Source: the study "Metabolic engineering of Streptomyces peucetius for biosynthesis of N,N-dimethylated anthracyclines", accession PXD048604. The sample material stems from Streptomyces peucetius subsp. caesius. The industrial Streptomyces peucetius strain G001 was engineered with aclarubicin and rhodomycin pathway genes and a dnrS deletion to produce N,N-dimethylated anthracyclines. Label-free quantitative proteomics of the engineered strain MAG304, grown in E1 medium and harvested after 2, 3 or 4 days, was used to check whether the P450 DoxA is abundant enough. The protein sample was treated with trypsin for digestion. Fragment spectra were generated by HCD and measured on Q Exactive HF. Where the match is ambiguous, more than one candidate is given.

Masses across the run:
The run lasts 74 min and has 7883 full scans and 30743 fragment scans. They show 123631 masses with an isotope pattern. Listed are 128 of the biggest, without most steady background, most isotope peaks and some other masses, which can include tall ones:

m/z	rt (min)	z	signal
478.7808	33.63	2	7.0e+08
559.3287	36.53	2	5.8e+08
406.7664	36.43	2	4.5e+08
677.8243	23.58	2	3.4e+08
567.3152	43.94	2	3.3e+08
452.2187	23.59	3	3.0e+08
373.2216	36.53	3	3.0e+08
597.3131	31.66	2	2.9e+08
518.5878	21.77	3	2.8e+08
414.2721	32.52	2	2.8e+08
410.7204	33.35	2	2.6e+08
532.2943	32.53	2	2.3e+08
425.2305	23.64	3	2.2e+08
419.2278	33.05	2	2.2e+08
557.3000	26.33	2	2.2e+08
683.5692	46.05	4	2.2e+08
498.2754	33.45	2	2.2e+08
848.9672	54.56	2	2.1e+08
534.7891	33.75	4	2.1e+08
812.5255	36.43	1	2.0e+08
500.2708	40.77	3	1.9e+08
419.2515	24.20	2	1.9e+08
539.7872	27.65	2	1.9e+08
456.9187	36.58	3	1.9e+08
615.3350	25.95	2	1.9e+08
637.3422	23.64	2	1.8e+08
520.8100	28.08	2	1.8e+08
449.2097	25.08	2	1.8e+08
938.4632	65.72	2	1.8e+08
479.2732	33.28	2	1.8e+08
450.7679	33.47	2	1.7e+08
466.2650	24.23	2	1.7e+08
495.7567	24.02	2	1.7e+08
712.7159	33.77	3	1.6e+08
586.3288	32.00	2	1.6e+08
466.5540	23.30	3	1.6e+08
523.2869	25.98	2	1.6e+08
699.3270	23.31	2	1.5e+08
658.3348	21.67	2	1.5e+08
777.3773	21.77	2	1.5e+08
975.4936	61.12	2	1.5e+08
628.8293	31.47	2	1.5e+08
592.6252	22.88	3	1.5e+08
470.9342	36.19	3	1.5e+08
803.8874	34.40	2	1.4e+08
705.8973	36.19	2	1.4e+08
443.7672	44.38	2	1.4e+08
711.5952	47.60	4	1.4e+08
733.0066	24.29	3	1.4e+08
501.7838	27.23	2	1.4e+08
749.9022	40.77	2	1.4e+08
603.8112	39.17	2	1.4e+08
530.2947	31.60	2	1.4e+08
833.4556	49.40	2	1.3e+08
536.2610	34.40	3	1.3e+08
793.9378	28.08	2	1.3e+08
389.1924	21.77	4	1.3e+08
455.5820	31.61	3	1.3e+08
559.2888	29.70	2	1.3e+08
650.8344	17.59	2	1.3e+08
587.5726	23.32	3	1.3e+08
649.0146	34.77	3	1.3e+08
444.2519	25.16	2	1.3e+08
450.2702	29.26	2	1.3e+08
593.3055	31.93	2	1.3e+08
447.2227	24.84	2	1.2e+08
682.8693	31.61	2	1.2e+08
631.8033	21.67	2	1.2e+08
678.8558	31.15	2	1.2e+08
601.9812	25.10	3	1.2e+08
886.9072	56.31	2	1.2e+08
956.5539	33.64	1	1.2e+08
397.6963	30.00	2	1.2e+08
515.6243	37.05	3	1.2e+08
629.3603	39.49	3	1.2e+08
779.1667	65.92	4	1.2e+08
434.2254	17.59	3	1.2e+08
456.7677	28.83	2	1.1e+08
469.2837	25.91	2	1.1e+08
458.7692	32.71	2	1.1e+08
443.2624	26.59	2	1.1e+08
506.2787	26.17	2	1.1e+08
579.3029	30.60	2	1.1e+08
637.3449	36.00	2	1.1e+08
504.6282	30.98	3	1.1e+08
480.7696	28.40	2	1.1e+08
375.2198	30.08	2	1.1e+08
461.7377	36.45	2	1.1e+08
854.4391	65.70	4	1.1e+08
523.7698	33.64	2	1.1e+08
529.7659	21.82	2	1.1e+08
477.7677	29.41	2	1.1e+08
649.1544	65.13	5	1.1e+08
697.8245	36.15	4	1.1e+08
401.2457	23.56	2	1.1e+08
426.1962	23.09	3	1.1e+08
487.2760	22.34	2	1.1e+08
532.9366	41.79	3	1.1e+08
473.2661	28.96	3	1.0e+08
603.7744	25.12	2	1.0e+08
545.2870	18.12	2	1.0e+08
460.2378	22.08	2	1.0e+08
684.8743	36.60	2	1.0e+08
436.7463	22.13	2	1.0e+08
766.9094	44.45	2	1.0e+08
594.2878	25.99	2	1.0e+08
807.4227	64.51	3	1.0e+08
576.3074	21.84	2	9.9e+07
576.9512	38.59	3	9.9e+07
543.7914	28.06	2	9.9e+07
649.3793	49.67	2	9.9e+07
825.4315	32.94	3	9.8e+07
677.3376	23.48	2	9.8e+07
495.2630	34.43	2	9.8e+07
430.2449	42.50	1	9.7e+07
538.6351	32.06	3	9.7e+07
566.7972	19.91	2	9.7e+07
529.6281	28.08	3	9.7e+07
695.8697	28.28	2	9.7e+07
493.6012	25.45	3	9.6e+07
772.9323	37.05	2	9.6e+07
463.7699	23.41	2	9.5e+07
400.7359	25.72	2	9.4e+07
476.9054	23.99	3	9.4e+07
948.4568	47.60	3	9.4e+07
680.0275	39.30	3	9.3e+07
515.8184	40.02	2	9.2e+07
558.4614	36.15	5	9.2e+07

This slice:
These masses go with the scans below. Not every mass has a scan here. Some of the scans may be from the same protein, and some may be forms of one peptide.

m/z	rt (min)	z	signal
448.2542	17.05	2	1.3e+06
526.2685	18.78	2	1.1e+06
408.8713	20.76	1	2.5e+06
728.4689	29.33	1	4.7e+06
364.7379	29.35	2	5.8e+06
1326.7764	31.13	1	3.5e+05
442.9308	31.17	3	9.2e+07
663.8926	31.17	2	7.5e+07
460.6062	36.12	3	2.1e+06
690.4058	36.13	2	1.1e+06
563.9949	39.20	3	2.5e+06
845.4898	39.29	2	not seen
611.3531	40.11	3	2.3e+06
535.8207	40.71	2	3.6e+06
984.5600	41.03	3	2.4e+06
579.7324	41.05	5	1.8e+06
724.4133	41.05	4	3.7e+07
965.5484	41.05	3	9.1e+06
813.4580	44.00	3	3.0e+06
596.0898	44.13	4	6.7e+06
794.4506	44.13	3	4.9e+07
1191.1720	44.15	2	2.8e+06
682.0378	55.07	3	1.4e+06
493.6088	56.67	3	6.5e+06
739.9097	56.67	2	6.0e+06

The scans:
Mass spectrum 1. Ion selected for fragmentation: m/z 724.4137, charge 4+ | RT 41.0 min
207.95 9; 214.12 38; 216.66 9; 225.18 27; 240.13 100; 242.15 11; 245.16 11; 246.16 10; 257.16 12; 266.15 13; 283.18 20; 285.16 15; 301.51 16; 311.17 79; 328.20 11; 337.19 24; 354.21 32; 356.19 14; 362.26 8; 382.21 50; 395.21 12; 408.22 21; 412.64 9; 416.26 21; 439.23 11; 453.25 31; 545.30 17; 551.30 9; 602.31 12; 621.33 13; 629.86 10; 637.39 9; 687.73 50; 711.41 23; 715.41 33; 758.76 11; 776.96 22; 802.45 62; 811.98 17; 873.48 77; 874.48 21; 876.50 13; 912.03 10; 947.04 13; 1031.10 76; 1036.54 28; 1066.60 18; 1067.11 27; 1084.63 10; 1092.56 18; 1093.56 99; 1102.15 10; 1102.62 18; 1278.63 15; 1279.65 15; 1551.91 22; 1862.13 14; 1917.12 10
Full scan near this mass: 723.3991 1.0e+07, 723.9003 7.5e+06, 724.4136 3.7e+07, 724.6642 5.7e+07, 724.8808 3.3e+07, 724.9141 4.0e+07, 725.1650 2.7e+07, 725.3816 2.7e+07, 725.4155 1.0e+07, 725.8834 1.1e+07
Hits:
#1 AAAPAPAAAAAPAAAQAPKLEVSPLRGQTVK	0.90
From: Dihydrolipoamide acetyltransferase component of pyruvate dehydrogenase complex (sucB, A0ABY6I6W8)
Peaks accounted for: int(AAP) 240.13 | b4 311.17 | y20 2+ 1031.10 | b5 382.21 | y20 3+ 687.73 | b3 214.12 | a5 354.21 | int(PAAAAA) 453.25 | y21 2+ 13C 1067.11 | int(APAP) 337.19 | y21 3+ 711.41 | y14 1551.91 | int(PAPAA) 408.22 | a4 283.18 | y21 2+ 1066.60 | y15 2+ 811.98 | int(AAAA) 285.16 | b8 621.33 | y18 2+ 947.04 | int(PAP) 266.15 | y23 3+ 758.76 | y22 2+ 1102.15 | y10 1084.63
Likely interfering peptide: AVGQGYASGLEGIAR [z=2] - y2 246.16 | b4 356.19 | y4 416.26 | y7 715.41 | y10 1036.54 | y11 1093.56 | y13 1278.63

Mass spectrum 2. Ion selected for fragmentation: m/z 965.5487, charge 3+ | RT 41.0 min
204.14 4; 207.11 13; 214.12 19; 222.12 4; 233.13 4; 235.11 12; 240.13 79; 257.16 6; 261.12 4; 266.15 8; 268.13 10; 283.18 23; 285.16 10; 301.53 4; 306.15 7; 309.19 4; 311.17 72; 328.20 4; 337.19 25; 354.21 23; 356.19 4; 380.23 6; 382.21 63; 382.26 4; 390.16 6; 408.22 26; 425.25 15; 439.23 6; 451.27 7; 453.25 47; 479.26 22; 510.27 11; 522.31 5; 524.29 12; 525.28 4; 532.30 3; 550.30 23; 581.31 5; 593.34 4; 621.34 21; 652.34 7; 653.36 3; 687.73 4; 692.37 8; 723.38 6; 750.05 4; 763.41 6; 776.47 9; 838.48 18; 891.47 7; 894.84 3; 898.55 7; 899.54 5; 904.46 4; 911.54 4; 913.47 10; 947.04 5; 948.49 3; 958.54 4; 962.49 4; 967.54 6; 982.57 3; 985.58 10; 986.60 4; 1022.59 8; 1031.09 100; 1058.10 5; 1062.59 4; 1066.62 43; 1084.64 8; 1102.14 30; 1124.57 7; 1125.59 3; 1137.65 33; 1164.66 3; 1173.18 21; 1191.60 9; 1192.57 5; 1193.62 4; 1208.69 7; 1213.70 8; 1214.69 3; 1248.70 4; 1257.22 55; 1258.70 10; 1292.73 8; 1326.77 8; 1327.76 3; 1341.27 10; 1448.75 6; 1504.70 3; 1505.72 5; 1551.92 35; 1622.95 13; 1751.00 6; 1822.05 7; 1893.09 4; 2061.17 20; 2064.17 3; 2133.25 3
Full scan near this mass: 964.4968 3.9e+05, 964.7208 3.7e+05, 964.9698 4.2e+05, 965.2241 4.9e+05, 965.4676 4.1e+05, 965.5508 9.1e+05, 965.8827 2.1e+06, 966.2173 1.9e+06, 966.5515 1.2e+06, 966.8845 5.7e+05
The same neutral mass as scan 1, in a different charge state and at about the same time. The peaks in common include that scan's b5, b8, y10, y14, y18 2+, y20 2+, y21 2+ and y22 2+.
Hits:
#1 AAAPAPAAAAAPAAAQAPKLEVSPLRGQTVK	0.99
From: Dihydrolipoamide acetyltransferase component of pyruvate dehydrogenase complex (sucB, A0ABY6I6W8)
Peaks accounted for: y20 2+ 1031.09 | int(AAP) 240.13 | b4 311.17 | b5 382.21 | y26 2+ 1257.22 | int(PAAAAA) 453.25 | y21 2+ 1066.62 | y14 1551.92 | y23 2+ 1137.65 | y22 2+ 1102.14 | int(PAPAA) 408.22 | int(APAP) 337.19 | a4 283.18 | a5 354.21 | b7 550.30 | b6 479.26 | y24 2+ 1173.18 | b8 621.34 | y20 2061.17 | b3 214.12 | int(QAPK) 425.25 | y15 1622.95 | int(PAAAQA) 510.27 | y9 985.58 | int(AAAA) 285.16 | y28 2+ 1341.27 | y14 2+ 776.47 | y27 2+ 1292.73 | y11 1213.70 | y12 1326.77 | int(PAP) 266.15 | y10 1084.64 | b9 692.37 | y20-NH3 2+ 1022.59 | a6 451.27 | y25 2+ 1208.69 | y8 898.55 | y17 1822.05 | b10 763.41 | int(PAAAQ) 439.23 | y16 1751.00 | y18 2+ 947.04 | y21-NH3 2+ 1058.10 | a7 522.31 | y17 2+ 911.54 | a8 593.34 | y26-NH3 2+ 1248.70 | y18 1893.09 | y19 2+ 982.57 | y24-NH3 2+ 1164.66

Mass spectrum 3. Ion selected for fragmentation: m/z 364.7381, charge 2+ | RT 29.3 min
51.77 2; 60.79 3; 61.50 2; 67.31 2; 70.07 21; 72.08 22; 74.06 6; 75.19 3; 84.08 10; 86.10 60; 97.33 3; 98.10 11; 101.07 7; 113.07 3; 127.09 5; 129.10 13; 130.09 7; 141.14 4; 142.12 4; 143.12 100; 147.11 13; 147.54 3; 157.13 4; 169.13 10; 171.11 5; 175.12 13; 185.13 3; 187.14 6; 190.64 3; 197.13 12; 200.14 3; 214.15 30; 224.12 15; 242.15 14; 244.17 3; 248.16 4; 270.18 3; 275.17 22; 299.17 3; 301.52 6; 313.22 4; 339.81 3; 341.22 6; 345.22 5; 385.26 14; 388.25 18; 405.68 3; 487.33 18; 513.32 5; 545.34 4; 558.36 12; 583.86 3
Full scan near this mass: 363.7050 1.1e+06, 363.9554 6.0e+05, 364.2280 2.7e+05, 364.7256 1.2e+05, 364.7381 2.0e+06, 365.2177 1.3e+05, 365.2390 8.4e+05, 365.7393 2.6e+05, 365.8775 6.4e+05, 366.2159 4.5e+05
Hits:
#1 (+57.02)-LAVIGAK	0.85
#2 another sequence or form	0.15
From: Dihydrolipoamide acetyltransferase component of pyruvate dehydrogenase complex (sucB, A0ABY6I6W8)
Peaks accounted for: a1 143.12 | Imm-L/I 86.10 | a2 214.15 | y3 275.17 | Imm-V 72.08 | y5 487.33 | y4 388.25 | b2 242.15 | y1 147.11 | y1-H2O 129.10 | y6 558.36 | Imm-K-NH3 84.08 | y1-NH3 130.09 | b3 341.22 | b1 171.11 | a3 313.22 | y2-H2O 200.14 | int(VIG) 270.18 | y5 2+ 244.17

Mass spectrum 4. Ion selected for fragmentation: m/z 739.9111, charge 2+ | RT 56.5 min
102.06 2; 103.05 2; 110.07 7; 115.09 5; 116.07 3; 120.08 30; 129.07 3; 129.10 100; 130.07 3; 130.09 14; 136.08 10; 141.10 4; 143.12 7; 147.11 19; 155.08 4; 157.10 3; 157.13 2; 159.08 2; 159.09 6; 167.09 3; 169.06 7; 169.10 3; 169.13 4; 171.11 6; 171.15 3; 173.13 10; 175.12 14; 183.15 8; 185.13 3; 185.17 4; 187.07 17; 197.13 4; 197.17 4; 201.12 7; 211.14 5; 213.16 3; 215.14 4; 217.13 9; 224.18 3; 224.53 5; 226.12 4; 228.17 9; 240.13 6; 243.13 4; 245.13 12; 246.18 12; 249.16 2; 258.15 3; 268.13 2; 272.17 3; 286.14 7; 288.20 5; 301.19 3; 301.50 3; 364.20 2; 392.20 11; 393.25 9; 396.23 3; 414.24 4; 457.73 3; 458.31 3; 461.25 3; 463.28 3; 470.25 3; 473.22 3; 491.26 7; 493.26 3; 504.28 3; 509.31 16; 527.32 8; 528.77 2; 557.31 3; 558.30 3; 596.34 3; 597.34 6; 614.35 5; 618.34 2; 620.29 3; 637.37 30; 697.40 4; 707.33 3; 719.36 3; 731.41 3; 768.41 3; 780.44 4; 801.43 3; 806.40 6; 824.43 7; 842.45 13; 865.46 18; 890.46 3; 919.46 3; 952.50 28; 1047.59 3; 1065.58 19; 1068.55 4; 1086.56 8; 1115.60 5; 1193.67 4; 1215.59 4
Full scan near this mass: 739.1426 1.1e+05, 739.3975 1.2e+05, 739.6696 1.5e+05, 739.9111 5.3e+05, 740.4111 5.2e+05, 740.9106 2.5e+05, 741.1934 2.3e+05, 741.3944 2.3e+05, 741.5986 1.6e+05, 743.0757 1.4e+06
Hits:
#1 EGVKLSPMPFFVK	0.99
From: Dihydrolipoamide acetyltransferase component of pyruvate dehydrogenase complex (sucB, A0ABY6I6W8)
Peaks accounted for: y1-H2O 129.10 | y5 637.37 | Imm-F 120.08 | y8 952.50 | y1 147.11 | y9 1065.58 | y7 865.46 | b2 187.07 | b5-H2O 509.31 | y1-NH3 130.09 | b8 842.45 | y2 246.18 | int(PF) 245.13 | int(PFF) 392.20 | int(LS-CO) 173.13 | y3 393.25 | int(PF-CO) 217.13 | y2-H2O 228.17 | b5 527.32 | b10 1086.56 | b8-H2O 824.43 | b3 286.14 | b2-H2O 169.06 | int(LS) 201.12 | y10 2+ 597.34 | b6 614.35 | y10 1193.67 | b10-H2O 1068.55 | b4 414.24 | precursor-NH3 2+ 731.41 | y6 768.41 | int(PMPFF) 620.29 | b9 2+ 470.25 | a3 258.15 | int(GV) 157.10 | int(PMPFFV) 719.36 | b9-H2O 2+ 461.25 | int(PMPF) 473.22 | b4-H2O 396.23 | b6-H2O 596.34 | a2 159.08 | b3-H2O 268.13 | a1 102.06

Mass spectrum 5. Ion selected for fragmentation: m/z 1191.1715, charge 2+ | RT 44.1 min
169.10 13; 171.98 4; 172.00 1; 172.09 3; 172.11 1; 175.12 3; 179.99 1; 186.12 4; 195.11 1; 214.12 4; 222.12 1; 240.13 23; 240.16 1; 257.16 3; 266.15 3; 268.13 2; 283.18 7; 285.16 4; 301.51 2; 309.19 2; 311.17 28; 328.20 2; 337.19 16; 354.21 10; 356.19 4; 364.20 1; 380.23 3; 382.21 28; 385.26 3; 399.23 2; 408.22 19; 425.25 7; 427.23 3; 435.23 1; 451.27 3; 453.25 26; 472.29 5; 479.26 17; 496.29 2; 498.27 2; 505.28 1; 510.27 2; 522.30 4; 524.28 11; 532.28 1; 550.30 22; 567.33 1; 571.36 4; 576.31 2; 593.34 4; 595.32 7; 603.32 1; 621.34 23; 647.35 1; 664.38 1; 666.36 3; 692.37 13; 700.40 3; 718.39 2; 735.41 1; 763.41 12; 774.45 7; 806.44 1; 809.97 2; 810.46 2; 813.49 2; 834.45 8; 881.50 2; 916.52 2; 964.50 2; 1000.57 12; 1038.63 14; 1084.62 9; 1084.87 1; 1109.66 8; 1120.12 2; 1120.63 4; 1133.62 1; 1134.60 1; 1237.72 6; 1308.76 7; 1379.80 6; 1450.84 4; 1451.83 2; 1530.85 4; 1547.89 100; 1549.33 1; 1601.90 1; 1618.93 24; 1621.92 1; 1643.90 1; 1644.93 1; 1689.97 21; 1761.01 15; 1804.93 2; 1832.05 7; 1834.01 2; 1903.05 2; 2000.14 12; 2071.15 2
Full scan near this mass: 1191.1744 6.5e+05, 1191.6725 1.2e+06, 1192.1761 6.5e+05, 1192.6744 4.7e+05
Relative to scan 2, this peptide measures about 513.30 Da lighter. The peaks in common include that scan's b3, b4, b5, b6, b7, b8, b9 and b10. Moved by the same mass: scan 2's y8 to 385.26 (y3 here), y9 to 472.29 (y4 here), y10 to 571.36 (y5 here), y11 to 700.40 (y6 here), y12 to 813.49 (y7 here).
Hits:
#1 AAAPAPAAAAAPAAAQAPKLEVSPLR	0.99
From: Dihydrolipoamide acetyltransferase component of pyruvate dehydrogenase complex (sucB, A0ABY6I6W8)
Peaks accounted for: y15 1547.89 | b5 382.21 | b4 311.17 | int(PAAAAA) 453.25 | y16 1618.93 | int(AAP) 240.13 | b8 621.34 | b7 550.30 | y17 1689.97 | int(PAPAA) 408.22 | b6 479.26 | int(APAP) 337.19 | y18 1761.01 | y9 1038.63 | int(AP) 169.10 | b9 692.37 | y21 2+ 1000.57 | y21 2000.14 | b10 763.41 | a5 354.21 | y23 2+ 1084.62 | y10 1109.66 | b11 834.45 | y12 1308.76 | a4 283.18 | y15 2+ 774.45 | int(QAPK) 425.25 | y19 1832.05 | y11 1237.72 | y13 1379.80 | y4 472.29 | a7 522.30 | y5 571.36 | b3 214.12 | a8 593.34 | int(AAAA) 285.16 | y15-NH3 1530.85 | y14 1450.84 | a3 186.12 | y24 2+ 13C 1120.63 | int(PAP) 266.15 | a6 451.27 | y3 385.26 | y1 175.12 | y6 700.40 | y22 2071.15 | y16 2+ 13C 810.46 | y24 2+ 1120.12 | y16 2+ 809.97 | int(PAAAQA) 510.27 | y19 2+ 916.52 | y7 813.49 | a9 664.38 | y16-NH3 1601.90 | b7-H2O 532.28 | a10 735.41 | b5-H2O 364.20 | b8-H2O 603.32

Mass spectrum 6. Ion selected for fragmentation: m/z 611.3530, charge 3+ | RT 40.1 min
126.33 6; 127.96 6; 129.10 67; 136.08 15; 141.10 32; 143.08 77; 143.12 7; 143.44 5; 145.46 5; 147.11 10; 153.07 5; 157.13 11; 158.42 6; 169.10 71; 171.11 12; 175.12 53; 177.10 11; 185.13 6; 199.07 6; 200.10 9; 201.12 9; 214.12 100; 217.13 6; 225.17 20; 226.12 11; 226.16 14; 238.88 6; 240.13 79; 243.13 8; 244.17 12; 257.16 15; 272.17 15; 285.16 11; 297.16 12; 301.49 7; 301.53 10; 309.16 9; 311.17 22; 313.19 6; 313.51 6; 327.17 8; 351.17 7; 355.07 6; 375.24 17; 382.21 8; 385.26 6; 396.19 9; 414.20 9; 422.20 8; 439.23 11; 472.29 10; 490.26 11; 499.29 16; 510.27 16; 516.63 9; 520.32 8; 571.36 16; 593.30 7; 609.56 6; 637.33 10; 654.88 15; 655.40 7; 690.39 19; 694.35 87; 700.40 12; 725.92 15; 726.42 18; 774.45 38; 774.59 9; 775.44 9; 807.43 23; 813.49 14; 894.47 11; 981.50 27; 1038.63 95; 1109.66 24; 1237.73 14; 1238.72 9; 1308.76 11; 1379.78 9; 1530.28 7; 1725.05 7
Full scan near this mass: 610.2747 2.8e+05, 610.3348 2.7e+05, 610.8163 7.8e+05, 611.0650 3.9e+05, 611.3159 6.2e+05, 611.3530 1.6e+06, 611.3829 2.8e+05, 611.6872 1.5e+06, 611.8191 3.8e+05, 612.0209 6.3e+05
Compared with scan 5, the neutral mass is about 549.29 Da lighter. Recurring here: that scan's y6, y7, y9, y10, y11, y12, y13 and y15 2+. Shifted by that mass, divided by the ion's charge: that scan's b9 to 143.08 (b2 here), b11 to 285.16 (b4 here), y21 2+ to 725.92 (y14 2+ here).
Hits:
#1 AAAAPAAAQAPKLEVSPLR	0.99
From: Dihydrolipoamide acetyltransferase component of pyruvate dehydrogenase complex (sucB, A0ABY6I6W8)
Peaks accounted for: b3 214.12 | y9 1038.63 | int(AAP) 240.13 | b2 143.08 | y1 175.12 | y15 2+ 774.45 | y10 1109.66 | int(AAAP) 311.17 | y13 2+ 690.39 | y14 2+ 13C 726.42 | y5 571.36 | int(PAAAQA) 510.27 | y12 2+ 654.88 | y14 2+ 725.92 | a4 257.16 | y11 1237.73 | y7 813.49 | y6 700.40 | int(QAP) 297.16 | int(PAAAQ) 439.23 | y12 1308.76 | b4 285.16 | y4 472.29 | y13 1379.78 | b5 382.21 | y3 385.26

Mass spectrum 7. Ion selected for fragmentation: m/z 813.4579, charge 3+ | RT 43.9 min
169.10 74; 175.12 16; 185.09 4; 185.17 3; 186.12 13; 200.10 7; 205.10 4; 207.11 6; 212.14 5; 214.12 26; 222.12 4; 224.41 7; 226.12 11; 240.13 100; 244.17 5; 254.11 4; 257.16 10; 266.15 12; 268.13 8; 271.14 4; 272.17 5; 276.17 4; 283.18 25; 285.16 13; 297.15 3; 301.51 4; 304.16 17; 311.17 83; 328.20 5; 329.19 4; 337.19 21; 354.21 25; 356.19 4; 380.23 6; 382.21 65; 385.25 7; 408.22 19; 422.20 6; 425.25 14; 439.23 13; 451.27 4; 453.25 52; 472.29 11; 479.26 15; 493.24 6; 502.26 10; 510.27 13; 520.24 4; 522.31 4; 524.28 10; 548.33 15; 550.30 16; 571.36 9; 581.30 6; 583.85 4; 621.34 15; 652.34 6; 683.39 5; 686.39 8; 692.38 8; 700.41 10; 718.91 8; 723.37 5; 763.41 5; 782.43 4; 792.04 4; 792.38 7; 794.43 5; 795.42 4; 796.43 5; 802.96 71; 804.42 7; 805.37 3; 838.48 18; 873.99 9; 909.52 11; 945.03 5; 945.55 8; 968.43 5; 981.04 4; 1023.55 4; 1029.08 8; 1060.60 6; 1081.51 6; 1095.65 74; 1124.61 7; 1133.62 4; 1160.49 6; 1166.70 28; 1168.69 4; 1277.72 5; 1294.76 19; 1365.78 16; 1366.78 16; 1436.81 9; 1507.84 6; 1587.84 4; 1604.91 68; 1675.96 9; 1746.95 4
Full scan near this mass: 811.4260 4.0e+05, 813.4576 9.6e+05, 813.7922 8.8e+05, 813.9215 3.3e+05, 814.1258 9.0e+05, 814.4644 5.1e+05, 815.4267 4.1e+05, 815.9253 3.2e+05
Relative to scan 5, this peptide measures about 57.02 Da heavier. Shared peaks include that scan's b8, b9, b10, y1, y3, y4, y5 and y6. Moved by the same mass: scan 5's y9 to 1095.65, y10 to 1166.70, y11 to 1294.76, y12 to 1365.78, y13 to 1436.81.
Hits:
#1 AAAPAPAAAAAPAAAQAPK(+57.02)LEVSPLR	0.70
#2 another sequence or form	0.30
From: Dihydrolipoamide acetyltransferase component of pyruvate dehydrogenase complex (sucB, A0ABY6I6W8), if the peptide is right
Peaks accounted for: int(AAP) 240.13 | b4 311.17 | int(AP) 169.10 | y9 1095.65 | y15 2+ 802.96 | y15 1604.91 | b5 382.21 | int(PAAAAA) 453.25 | y10 1166.70 | b3 214.12 | a5 354.21 | a4 283.18 | int(APAP) 337.19 | y11 1294.76 | int(PAPAA) 408.22 | y16 2+ 838.48 | y1 175.12 | y12 13C 1366.78 | b7 550.30 | y12 1365.78 | y9 2+ 548.33 | b6 479.26 | b8 621.34 | int(PAAAQA) 510.27 | int(AAAA) 285.16 | a3 186.12 | int(PAAAQ) 439.23 | int(PAP) 266.15 | y18 2+ 909.52 | y4 472.29 | y6 700.41 | y13 1436.81 | y17 2+ 873.99 | y5 571.36 | y16 1675.96 | b9 692.38 | y21 2+ 1029.08 | y13 2+ 718.91 | b19-H2O 2+ 804.42 | int(AQ) 200.10 | y3 385.25 | y14 1507.84 | b10 763.41 | y11-NH3 1277.72 | y12 2+ 683.39 | y19 2+ 945.03 | int(SP) 185.09 | a6 451.27 | a7 522.31 | y10 2+ 583.85 | int(AAQ) 271.14 | int(QAP) 297.15

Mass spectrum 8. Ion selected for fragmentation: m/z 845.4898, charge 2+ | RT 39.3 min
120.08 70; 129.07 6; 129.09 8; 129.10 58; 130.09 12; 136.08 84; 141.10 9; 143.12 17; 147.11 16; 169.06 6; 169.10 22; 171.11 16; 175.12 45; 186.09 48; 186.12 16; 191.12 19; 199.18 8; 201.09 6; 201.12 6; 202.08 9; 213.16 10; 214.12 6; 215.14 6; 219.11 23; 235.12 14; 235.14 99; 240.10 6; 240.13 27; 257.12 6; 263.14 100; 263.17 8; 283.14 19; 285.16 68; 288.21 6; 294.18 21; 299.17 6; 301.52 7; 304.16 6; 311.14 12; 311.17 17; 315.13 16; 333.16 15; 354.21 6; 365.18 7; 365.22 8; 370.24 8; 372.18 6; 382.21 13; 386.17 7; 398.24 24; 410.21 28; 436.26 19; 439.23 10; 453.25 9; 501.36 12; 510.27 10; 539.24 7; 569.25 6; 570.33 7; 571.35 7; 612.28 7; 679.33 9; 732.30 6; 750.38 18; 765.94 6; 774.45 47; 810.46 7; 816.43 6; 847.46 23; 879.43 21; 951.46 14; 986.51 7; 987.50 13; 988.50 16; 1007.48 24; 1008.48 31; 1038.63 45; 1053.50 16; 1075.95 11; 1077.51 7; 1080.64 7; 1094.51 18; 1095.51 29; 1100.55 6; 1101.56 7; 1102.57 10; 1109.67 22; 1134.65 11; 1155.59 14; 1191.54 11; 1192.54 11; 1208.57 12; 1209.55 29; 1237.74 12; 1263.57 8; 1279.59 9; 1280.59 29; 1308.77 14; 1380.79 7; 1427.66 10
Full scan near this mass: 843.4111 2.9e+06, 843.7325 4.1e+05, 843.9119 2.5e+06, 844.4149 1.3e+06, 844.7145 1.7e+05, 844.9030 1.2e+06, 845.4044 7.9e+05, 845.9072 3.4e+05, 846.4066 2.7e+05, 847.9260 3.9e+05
Against scan 6, the neutral mass is about 142.07 Da lighter. Shared peaks include that scan's y1, y5, y9, y10, y11, y12 and y15 2+. Shifted by that mass: that scan's b5 to 240.13 (b3 here).
Hits:
#1 AAPAAAQAPKLEVSPLR	0.99
From: Dihydrolipoamide acetyltransferase component of pyruvate dehydrogenase complex (sucB, A0ABY6I6W8)
Peaks accounted for: y15 2+ 774.45 | y9 1038.63 | y1 175.12 | b3 240.13 | y10 1109.67 | b4 311.17 | y12 1308.77 | b5 382.21 | y11 1237.74 | b6 453.25 | y5 571.35 | y15-NH3 2+ 765.94 | a5 354.21 | y2 288.21

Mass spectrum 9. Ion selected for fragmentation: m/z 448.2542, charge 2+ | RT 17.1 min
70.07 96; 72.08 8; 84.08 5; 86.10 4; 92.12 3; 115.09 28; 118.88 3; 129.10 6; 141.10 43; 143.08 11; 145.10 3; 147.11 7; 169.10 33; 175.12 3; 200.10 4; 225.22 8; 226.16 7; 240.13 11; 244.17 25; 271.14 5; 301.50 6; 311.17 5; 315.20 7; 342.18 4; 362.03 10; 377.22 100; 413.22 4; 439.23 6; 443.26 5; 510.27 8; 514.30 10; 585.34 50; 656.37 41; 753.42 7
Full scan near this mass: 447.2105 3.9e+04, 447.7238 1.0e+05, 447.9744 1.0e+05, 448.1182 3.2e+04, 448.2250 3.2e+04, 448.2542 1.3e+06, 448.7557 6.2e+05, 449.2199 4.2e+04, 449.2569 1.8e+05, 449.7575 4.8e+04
Against scan 8, this peptide measures about 794.47 Da lighter. Recurring here: scan 8's b3 and b4. Moved by the same mass, divided by the ion's charge: that scan's y9 to 244.17 (y2 here), y10 to 315.20 (y3 here), y11 to 443.26 (y4 here), y12 to 514.30 (y5 here), y15 2+ to 377.22 (y8 2+ here).
Hits:
#1 AAPAAAQAPK	0.99
From: Dihydrolipoamide acetyltransferase component of pyruvate dehydrogenase complex (sucB, A0ABY6I6W8)
Peaks accounted for: y8 2+ 377.22 | Imm-P 70.07 | y6 585.34 | int(AP-CO) 141.10 | y7 656.37 | int(AP) 169.10 | a2 115.09 | y2 244.17 | b2 143.08 | b3 240.13 | y5 514.30 | int(PAAAQA) 510.27 | y2-H2O 226.16 | y3 315.20 | y1 147.11 | y8 753.42 | int(PAAAQ) 439.23 | y1-H2O 129.10 | b4 311.17 | y4 443.26 | Imm-K-NH3 84.08 | int(AAQ) 271.14 | int(AQ) 200.10

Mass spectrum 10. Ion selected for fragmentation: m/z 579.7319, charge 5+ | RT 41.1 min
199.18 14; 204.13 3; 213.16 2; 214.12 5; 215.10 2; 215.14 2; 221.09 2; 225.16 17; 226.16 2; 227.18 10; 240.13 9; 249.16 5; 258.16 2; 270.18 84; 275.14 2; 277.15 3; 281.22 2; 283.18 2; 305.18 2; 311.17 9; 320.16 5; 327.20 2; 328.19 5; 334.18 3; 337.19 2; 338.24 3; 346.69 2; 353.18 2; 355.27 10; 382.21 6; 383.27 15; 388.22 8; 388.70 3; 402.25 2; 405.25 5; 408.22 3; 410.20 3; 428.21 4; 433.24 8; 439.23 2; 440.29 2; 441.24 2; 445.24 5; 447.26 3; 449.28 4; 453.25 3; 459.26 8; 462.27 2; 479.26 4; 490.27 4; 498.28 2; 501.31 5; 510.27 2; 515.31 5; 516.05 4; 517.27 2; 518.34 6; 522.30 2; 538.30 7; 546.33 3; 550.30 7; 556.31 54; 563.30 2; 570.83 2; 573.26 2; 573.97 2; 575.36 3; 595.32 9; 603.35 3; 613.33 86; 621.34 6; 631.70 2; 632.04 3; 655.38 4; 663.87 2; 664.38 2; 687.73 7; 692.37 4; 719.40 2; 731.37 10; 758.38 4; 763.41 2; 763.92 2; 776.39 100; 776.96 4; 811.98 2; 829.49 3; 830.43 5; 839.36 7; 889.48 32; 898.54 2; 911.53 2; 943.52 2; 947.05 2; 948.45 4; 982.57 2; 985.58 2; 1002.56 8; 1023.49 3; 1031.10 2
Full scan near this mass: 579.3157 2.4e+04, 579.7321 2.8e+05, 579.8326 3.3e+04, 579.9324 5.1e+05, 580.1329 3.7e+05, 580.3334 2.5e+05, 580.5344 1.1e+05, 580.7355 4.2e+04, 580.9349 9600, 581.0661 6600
The same neutral mass as scan 2, at another charge and at about the same time. Shared peaks include scan 2's b9, b10, y8, y9, y17 2+, y18 2+, y19 2+ and y20 2+.
Hits:
#1 AAAPAPAAAAAPAAAQAPKLEVSPLRGQTVK	0.90
From: Dihydrolipoamide acetyltransferase component of pyruvate dehydrogenase complex (sucB, A0ABY6I6W8)
Peaks accounted for: b4 311.17 | y20 3+ 687.73 | b7 550.30 | b5 382.21 | b8 621.34 | b3 214.12 | b6 479.26 | b9 692.37 | y19 3+ 655.38 | y18 3+ 13C 632.04 | y18 3+ 631.70 | y15 2+ 811.98 | a4 283.18 | y9 985.58 | y8 898.54 | y18 2+ 947.05 | y20 2+ 1031.10 | y17 2+ 911.53 | a7 522.30 | y19 2+ 982.57 | a9 664.38 | b10 763.41

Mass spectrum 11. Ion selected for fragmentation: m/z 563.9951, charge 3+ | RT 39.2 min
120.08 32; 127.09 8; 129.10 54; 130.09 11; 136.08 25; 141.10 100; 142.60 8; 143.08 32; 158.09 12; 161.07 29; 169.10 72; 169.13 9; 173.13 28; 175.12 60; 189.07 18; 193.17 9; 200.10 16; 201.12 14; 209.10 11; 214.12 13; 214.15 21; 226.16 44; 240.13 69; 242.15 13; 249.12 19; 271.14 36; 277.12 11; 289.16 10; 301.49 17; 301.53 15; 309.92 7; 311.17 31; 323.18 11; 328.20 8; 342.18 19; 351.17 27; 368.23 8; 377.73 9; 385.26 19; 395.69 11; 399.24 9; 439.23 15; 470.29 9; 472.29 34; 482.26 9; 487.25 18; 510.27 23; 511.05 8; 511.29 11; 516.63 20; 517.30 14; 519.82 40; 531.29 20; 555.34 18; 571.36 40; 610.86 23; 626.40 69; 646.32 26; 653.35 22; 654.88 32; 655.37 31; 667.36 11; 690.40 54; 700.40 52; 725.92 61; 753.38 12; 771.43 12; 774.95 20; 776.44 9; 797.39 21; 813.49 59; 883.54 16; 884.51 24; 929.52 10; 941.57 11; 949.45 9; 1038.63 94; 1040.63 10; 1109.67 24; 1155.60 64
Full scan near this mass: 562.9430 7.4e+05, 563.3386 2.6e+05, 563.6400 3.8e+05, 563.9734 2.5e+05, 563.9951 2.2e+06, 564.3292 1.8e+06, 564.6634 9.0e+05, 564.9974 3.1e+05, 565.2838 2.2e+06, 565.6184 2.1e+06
The same neutral mass as scan 8, at another charge and at about the same time. The peaks in common include scan 8's b3, b4, y1, y5, y9 and y10.
Hits:
#1 AAPAAAQAPKLEVSPLR	0.99
From: Dihydrolipoamide acetyltransferase component of pyruvate dehydrogenase complex (sucB, A0ABY6I6W8)
Peaks accounted for: y9 1038.63 | b3 240.13 | y14 2+ 725.92 | y1 175.12 | y7 813.49 | y13 2+ 690.40 | y6 700.40 | y5 571.36 | y9 2+ 519.82 | int(AAQ) 271.14 | y4 472.29 | y12 2+ 654.88 | b2 143.08 | b4 311.17 | y10 1109.67 | y11-NH3 2+ 610.86 | int(PAAAQA) 510.27 | b14 2+ 653.35 | y15 3+ 516.63 | int(AAAQ) 342.18 | y3 385.26 | y10 2+ 555.34 | int(PAAAQ) 439.23 | int(AAA) 214.12 | y1-NH3 158.09 | y8 941.57 | y3-NH3 368.23

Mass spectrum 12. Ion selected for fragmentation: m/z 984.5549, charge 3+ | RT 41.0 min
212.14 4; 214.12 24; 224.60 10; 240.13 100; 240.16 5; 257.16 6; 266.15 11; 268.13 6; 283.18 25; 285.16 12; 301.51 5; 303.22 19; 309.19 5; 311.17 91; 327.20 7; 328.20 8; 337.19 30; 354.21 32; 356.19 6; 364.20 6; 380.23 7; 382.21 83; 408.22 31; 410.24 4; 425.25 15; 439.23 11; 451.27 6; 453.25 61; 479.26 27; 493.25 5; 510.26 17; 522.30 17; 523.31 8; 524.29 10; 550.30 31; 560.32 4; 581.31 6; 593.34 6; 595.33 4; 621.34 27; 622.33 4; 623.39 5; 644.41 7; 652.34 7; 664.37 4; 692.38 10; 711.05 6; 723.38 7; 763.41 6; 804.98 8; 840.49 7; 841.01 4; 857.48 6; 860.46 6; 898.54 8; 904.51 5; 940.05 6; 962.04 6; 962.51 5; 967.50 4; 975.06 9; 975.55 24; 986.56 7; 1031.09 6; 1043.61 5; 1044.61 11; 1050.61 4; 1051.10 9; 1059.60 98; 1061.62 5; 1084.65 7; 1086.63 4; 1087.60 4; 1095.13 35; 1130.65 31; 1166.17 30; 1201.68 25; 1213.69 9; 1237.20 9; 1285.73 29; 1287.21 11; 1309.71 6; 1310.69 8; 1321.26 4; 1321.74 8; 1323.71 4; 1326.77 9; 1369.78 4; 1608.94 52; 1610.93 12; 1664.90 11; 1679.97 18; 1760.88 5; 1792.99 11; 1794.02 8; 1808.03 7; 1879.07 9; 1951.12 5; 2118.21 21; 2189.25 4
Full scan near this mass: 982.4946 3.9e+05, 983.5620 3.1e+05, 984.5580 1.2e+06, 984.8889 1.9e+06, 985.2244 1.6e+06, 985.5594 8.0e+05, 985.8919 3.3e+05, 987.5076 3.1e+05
Relative to scan 1, the neutral mass is about 57.02 Da heavier. Recurring here: scan 1's b3, b4, b5, b8 and y10. Shifted by that mass, divided by the ion's charge: that scan's y14 to 1608.94, y15 2+ to 840.49, y18 2+ to 975.55, y20 2+ to 1059.60, y21 2+ to 1095.13.
Hits:
#1 AAAPAPAAAAAPAAAQAPK(+57.02)LEVSPLRGQTVK	0.75
#2 another sequence or form	0.25
From: Dihydrolipoamide acetyltransferase component of pyruvate dehydrogenase complex (sucB, A0ABY6I6W8), if the peptide is right
Peaks accounted for: int(AAP) 240.13 | y20 2+ 1059.60 | b4 311.17 | b5 382.21 | int(PAAAAA) 453.25 | y14 1608.94 | y21 2+ 1095.13 | a5 354.21 | y22 2+ 1130.65 | b7 550.30 | int(PAPAA) 408.22 | int(APAP) 337.19 | y23 2+ 1166.17 | y26 2+ 1285.73 | b6 479.26 | b8 621.34 | y24 2+ 1201.68 | a4 283.18 | b3 214.12 | y18 2+ 975.55 | y20 2118.21 | y15 1679.97 | int(PAAAQA) 510.26 | a7 522.30 | int(AAAA) 285.16 | int(PAAAQ) 439.23 | int(PAP) 266.15 | b9 692.38 | y17 1879.07 | y12 1326.77 | y20-NH3 2+ 1051.10 | y25 2+ 1237.20 | y11 1213.69 | y8 898.54 | y14 2+ 804.98 | y16 1808.03 | y10 1084.65 | y15 2+ 840.49 | y17 2+ 940.05 | a6 451.27 | b10 763.41 | a8 593.34 | b5-H2O 364.20 | y16 2+ 904.51 | y21-NH3 2+ 1086.63 | y21 2189.25 | y20-H2O 2+ 1050.61 | y28 2+ 1369.78 | y27 2+ 1321.26

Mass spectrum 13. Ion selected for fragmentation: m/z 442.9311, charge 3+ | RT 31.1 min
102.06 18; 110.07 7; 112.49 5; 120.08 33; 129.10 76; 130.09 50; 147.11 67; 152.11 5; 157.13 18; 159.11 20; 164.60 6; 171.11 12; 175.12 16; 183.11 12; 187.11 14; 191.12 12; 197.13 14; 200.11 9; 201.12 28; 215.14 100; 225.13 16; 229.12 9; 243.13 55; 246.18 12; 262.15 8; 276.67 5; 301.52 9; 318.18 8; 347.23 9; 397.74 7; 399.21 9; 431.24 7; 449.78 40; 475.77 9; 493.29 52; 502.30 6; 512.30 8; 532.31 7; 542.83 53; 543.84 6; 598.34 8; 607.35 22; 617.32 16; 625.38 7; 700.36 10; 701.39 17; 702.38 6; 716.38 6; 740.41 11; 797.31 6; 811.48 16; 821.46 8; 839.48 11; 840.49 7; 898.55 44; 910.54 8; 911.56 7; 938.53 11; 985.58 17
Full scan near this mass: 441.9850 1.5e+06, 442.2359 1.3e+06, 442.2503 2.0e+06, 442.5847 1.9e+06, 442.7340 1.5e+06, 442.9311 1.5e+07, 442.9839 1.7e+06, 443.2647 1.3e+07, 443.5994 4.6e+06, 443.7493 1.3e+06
Hits:
#1 LEVSPLRGQTVK	0.99
From: Dihydrolipoamide acetyltransferase component of pyruvate dehydrogenase complex (sucB, A0ABY6I6W8)
Peaks accounted for: a2 215.14 | y1-H2O 129.10 | y1 147.11 | b2 243.13 | y10 2+ 542.83 | y9 2+ 493.29 | y1-NH3 130.09 | y8 898.55 | y8 2+ 449.78 | int(TV) 201.12 | y11 2+ 607.35 | int(VS-CO) 159.11 | Imm-E 102.06 | y9 985.58 | int(VS) 187.11 | int(TV-H2O) 183.11 | y2 246.18 | int(EV) 229.12 | y3 347.23 | y11-H2O 2+ 598.34 | y5 532.31

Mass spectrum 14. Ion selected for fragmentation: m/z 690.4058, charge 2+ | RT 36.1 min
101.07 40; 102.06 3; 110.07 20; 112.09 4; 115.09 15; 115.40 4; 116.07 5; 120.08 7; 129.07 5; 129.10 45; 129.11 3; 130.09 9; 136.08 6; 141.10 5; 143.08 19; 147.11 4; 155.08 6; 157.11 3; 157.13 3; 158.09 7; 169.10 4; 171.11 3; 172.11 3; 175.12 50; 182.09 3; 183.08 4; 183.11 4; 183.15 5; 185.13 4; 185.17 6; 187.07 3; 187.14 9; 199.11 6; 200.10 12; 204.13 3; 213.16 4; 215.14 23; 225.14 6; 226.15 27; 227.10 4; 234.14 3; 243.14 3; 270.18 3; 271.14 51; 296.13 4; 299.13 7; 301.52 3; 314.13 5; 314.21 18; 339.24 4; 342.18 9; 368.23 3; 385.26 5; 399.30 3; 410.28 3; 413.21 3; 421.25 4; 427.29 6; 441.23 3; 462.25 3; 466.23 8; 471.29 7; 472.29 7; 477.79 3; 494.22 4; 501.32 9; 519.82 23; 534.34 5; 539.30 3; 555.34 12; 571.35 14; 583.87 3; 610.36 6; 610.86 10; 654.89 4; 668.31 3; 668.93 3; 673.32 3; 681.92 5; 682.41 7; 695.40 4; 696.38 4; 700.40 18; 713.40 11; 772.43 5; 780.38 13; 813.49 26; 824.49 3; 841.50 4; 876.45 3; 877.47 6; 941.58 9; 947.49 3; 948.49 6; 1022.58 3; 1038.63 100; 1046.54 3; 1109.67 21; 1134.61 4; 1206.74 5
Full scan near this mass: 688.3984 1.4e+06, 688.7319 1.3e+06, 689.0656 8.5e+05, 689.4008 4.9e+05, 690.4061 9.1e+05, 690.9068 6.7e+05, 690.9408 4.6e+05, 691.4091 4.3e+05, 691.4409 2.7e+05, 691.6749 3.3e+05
Relative to scan 11, this peptide measures about 310.17 Da lighter. The peaks in common include that scan's y6, y7, y8, y9, y9 2+, y10, y10 2+ and y12 2+.
Hits:
#1 AAQAPKLEVSPLR	0.99
From: Dihydrolipoamide acetyltransferase component of pyruvate dehydrogenase complex (sucB, A0ABY6I6W8)
Peaks accounted for: y9 1038.63 | b3 271.14 | y1 175.12 | Imm-Q 101.07 | int(PK) 226.15 | y7 813.49 | y9 2+ 519.82 | y10 1109.67 | b2 143.08 | y6 700.40 | a2 115.09 | y5 571.35 | y10 2+ 555.34 | int(AQ) 200.10 | y11-NH3 2+ 610.86 | b4 342.18 | y8 941.58 | y8 2+ 471.29 | y4 472.29 | y1-NH3 158.09 | y11-H2O 2+ 610.36 | y3 385.26 | int(AP-CO) 141.10 | Imm-R-NH3 112.09 | int(PKL) 339.24 | int(AP) 169.10 | y12 2+ 654.89 | Imm-E 102.06 | y3-NH3 368.23 | Imm-R 129.11 | int(AQ-CO) 172.11 | a3 243.14 | y1-H2O 157.11 | int(APKL) 410.28 | int(EVSP) 413.21

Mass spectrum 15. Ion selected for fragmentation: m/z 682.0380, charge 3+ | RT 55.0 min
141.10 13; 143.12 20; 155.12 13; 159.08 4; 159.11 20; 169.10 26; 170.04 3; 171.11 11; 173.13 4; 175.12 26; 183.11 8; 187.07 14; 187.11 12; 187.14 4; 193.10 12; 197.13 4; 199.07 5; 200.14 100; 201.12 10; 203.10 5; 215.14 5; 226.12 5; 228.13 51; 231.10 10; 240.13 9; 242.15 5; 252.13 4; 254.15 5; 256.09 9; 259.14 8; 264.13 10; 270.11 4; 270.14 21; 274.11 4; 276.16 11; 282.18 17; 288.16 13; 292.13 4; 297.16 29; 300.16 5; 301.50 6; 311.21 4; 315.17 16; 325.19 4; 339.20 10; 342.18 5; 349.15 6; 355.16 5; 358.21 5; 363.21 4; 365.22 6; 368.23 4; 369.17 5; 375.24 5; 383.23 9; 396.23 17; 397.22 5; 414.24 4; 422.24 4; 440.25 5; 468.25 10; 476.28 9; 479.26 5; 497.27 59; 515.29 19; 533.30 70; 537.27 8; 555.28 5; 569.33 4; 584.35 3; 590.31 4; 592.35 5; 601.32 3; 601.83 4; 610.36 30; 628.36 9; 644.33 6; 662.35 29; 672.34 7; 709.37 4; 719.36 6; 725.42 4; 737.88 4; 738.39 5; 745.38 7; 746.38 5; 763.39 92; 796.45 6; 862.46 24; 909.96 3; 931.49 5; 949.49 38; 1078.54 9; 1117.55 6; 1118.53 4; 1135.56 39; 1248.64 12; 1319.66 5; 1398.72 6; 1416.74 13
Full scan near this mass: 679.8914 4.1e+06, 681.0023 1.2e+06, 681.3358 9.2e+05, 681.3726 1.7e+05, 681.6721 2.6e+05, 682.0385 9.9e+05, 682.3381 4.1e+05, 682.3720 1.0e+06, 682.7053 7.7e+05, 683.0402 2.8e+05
Hits:
#1 (+57.02)-AVSVTLPALGESVTEGTVTR	0.70
#2 another sequence or form	0.30
From: Dihydrolipoamide acetyltransferase component of pyruvate dehydrogenase complex (sucB, A0ABY6I6W8), if the peptide is right
Peaks accounted for: a2 200.14 | y7 763.39 | y5 533.30 | b5-H2O 497.27 | b2 228.13 | y11 1135.56 | y9 949.49 | b6-H2O 610.36 | b3-H2O 297.16 | y6 662.35 | y1 175.12 | int(PA) 169.10 | y8 862.46 | int(SVT-H2O) 270.14 | int(LG-CO) 143.12 | int(VS-CO) 159.11 | b5 515.29 | int(LPA) 282.18 | b4-H2O 396.23 | b3 315.17 | int(GE) 187.07 | y14 1416.74 | int(PA-CO) 141.10 | int(SVT) 288.16 | y12 1248.64 | int(VS) 187.11 | y2 276.16 | int(LG) 171.11 | int(PALGE) 468.25 | int(VT) 201.12 | int(PALG) 339.20 | int(TE) 231.10 | y10 1078.54 | y4 476.28 | int(GES-H2O) 256.09 | int(TLPA) 383.23 | b6 628.36 | int(VT-H2O) 183.11 | y2-NH3 259.14 | y7-H2O 745.38 | y11-H2O 1117.55 | b8 796.45 | y6-H2O 644.33 | y14-H2O 1398.72 | int(PALGES) 555.28 | int(TE-CO) 203.10 | int(ALG) 242.15 | y3 375.24 | int(LGE) 300.16 | y9-H2O 931.49 | y3-NH3 358.21 | int(TL) 215.14 | int(VT-CO) 173.13 | int(GT) 159.08 | int(TL-H2O) 197.13 | int(GES) 274.11 | b4 414.24 | int(TL-CO) 187.14 | y11-NH3 1118.53 | b7 725.42

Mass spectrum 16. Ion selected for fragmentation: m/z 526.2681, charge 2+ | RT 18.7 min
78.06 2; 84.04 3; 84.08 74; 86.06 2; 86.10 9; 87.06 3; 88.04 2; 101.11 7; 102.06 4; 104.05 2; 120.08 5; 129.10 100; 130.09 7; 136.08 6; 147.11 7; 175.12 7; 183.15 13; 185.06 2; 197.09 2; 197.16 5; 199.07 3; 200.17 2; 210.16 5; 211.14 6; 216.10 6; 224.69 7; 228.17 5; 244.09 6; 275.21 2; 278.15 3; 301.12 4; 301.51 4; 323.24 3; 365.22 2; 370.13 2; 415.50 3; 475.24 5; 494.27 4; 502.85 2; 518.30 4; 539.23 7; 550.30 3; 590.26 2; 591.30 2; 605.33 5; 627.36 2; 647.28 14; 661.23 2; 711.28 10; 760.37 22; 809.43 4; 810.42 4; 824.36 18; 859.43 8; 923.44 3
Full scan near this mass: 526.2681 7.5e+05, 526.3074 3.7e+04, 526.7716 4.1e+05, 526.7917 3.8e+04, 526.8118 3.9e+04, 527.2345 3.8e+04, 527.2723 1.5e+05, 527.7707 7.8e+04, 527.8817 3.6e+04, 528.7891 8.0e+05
Hits:
#1 KVIGDNM(+15.99)MK	0.95
From: Dihydrolipoamide acetyltransferase component of pyruvate dehydrogenase complex (sucB, A0ABY6I6W8)
Peaks accounted for: y1-H2O 129.10 | Imm-K-NH3 84.08 | y7-CH4SO 760.37 | y7 824.36 | y6-CH4SO 647.28 | y6 711.28 | Imm-L/I 86.10 | y1-NH3 130.09 | y4 539.23 | a1 101.11 | y1 147.11 | b2-NH3 211.14 | b2-H2O 210.16 | b2 228.17 | y4-CH4SO 475.24 | y8 923.44 | y2 278.15 | b3-H2O 323.24 | Imm-N 87.06 | Imm-D 88.04 | a2 200.17 | Imm-M 104.05

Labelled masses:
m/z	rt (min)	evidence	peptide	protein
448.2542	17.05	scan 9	AAPAAAQAPK	sucB
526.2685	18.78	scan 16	KVIGDNM(+15.99)MK	sucB
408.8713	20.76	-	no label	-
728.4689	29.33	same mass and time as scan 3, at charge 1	(+57.02)-LAVIGAK	sucB
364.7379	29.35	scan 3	(+57.02)-LAVIGAK	sucB
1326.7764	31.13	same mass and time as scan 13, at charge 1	LEVSPLRGQTVK	sucB
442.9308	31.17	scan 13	LEVSPLRGQTVK	sucB
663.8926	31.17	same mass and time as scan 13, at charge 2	LEVSPLRGQTVK	sucB
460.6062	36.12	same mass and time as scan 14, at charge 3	AAQAPKLEVSPLR	sucB
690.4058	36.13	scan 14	AAQAPKLEVSPLR	sucB
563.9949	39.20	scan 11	AAPAAAQAPKLEVSPLR	sucB
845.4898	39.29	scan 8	AAPAAAQAPKLEVSPLR	sucB
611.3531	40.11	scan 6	AAAAPAAAQAPKLEVSPLR	sucB
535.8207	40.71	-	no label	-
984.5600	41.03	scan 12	AAAPAPAAAAAPAAAQAPK(+57.02)LEVSPLRGQTVK (uncertain)	sucB, if the peptide is right
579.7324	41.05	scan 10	AAAPAPAAAAAPAAAQAPKLEVSPLRGQTVK	sucB
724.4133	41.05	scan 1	AAAPAPAAAAAPAAAQAPKLEVSPLRGQTVK	sucB
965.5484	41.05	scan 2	AAAPAPAAAAAPAAAQAPKLEVSPLRGQTVK	sucB
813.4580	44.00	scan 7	AAAPAPAAAAAPAAAQAPK(+57.02)LEVSPLR (uncertain)	sucB, if the peptide is right
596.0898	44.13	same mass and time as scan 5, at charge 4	AAAPAPAAAAAPAAAQAPKLEVSPLR	sucB
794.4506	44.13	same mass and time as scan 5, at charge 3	AAAPAPAAAAAPAAAQAPKLEVSPLR	sucB
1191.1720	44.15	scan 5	AAAPAPAAAAAPAAAQAPKLEVSPLR	sucB
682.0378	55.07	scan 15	(+57.02)-AVSVTLPALGESVTEGTVTR (uncertain)	sucB, if the peptide is right
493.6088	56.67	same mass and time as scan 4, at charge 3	EGVKLSPMPFFVK	sucB
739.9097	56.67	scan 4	EGVKLSPMPFFVK	sucB

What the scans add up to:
- Scans 1, 2, 3, 4, 5, 6, 8, 9, 10, 11, 13, 14 and 16: 10 peptides of Dihydrolipoamide acetyltransferase component of pyruvate dehydrogenase complex (sucB, A0ABY6I6W8). These scans cover residues 210-216, 344-374, 380-388 and 422-434 of its 607 residues. Scans 7, 12 and 15 may belong here too.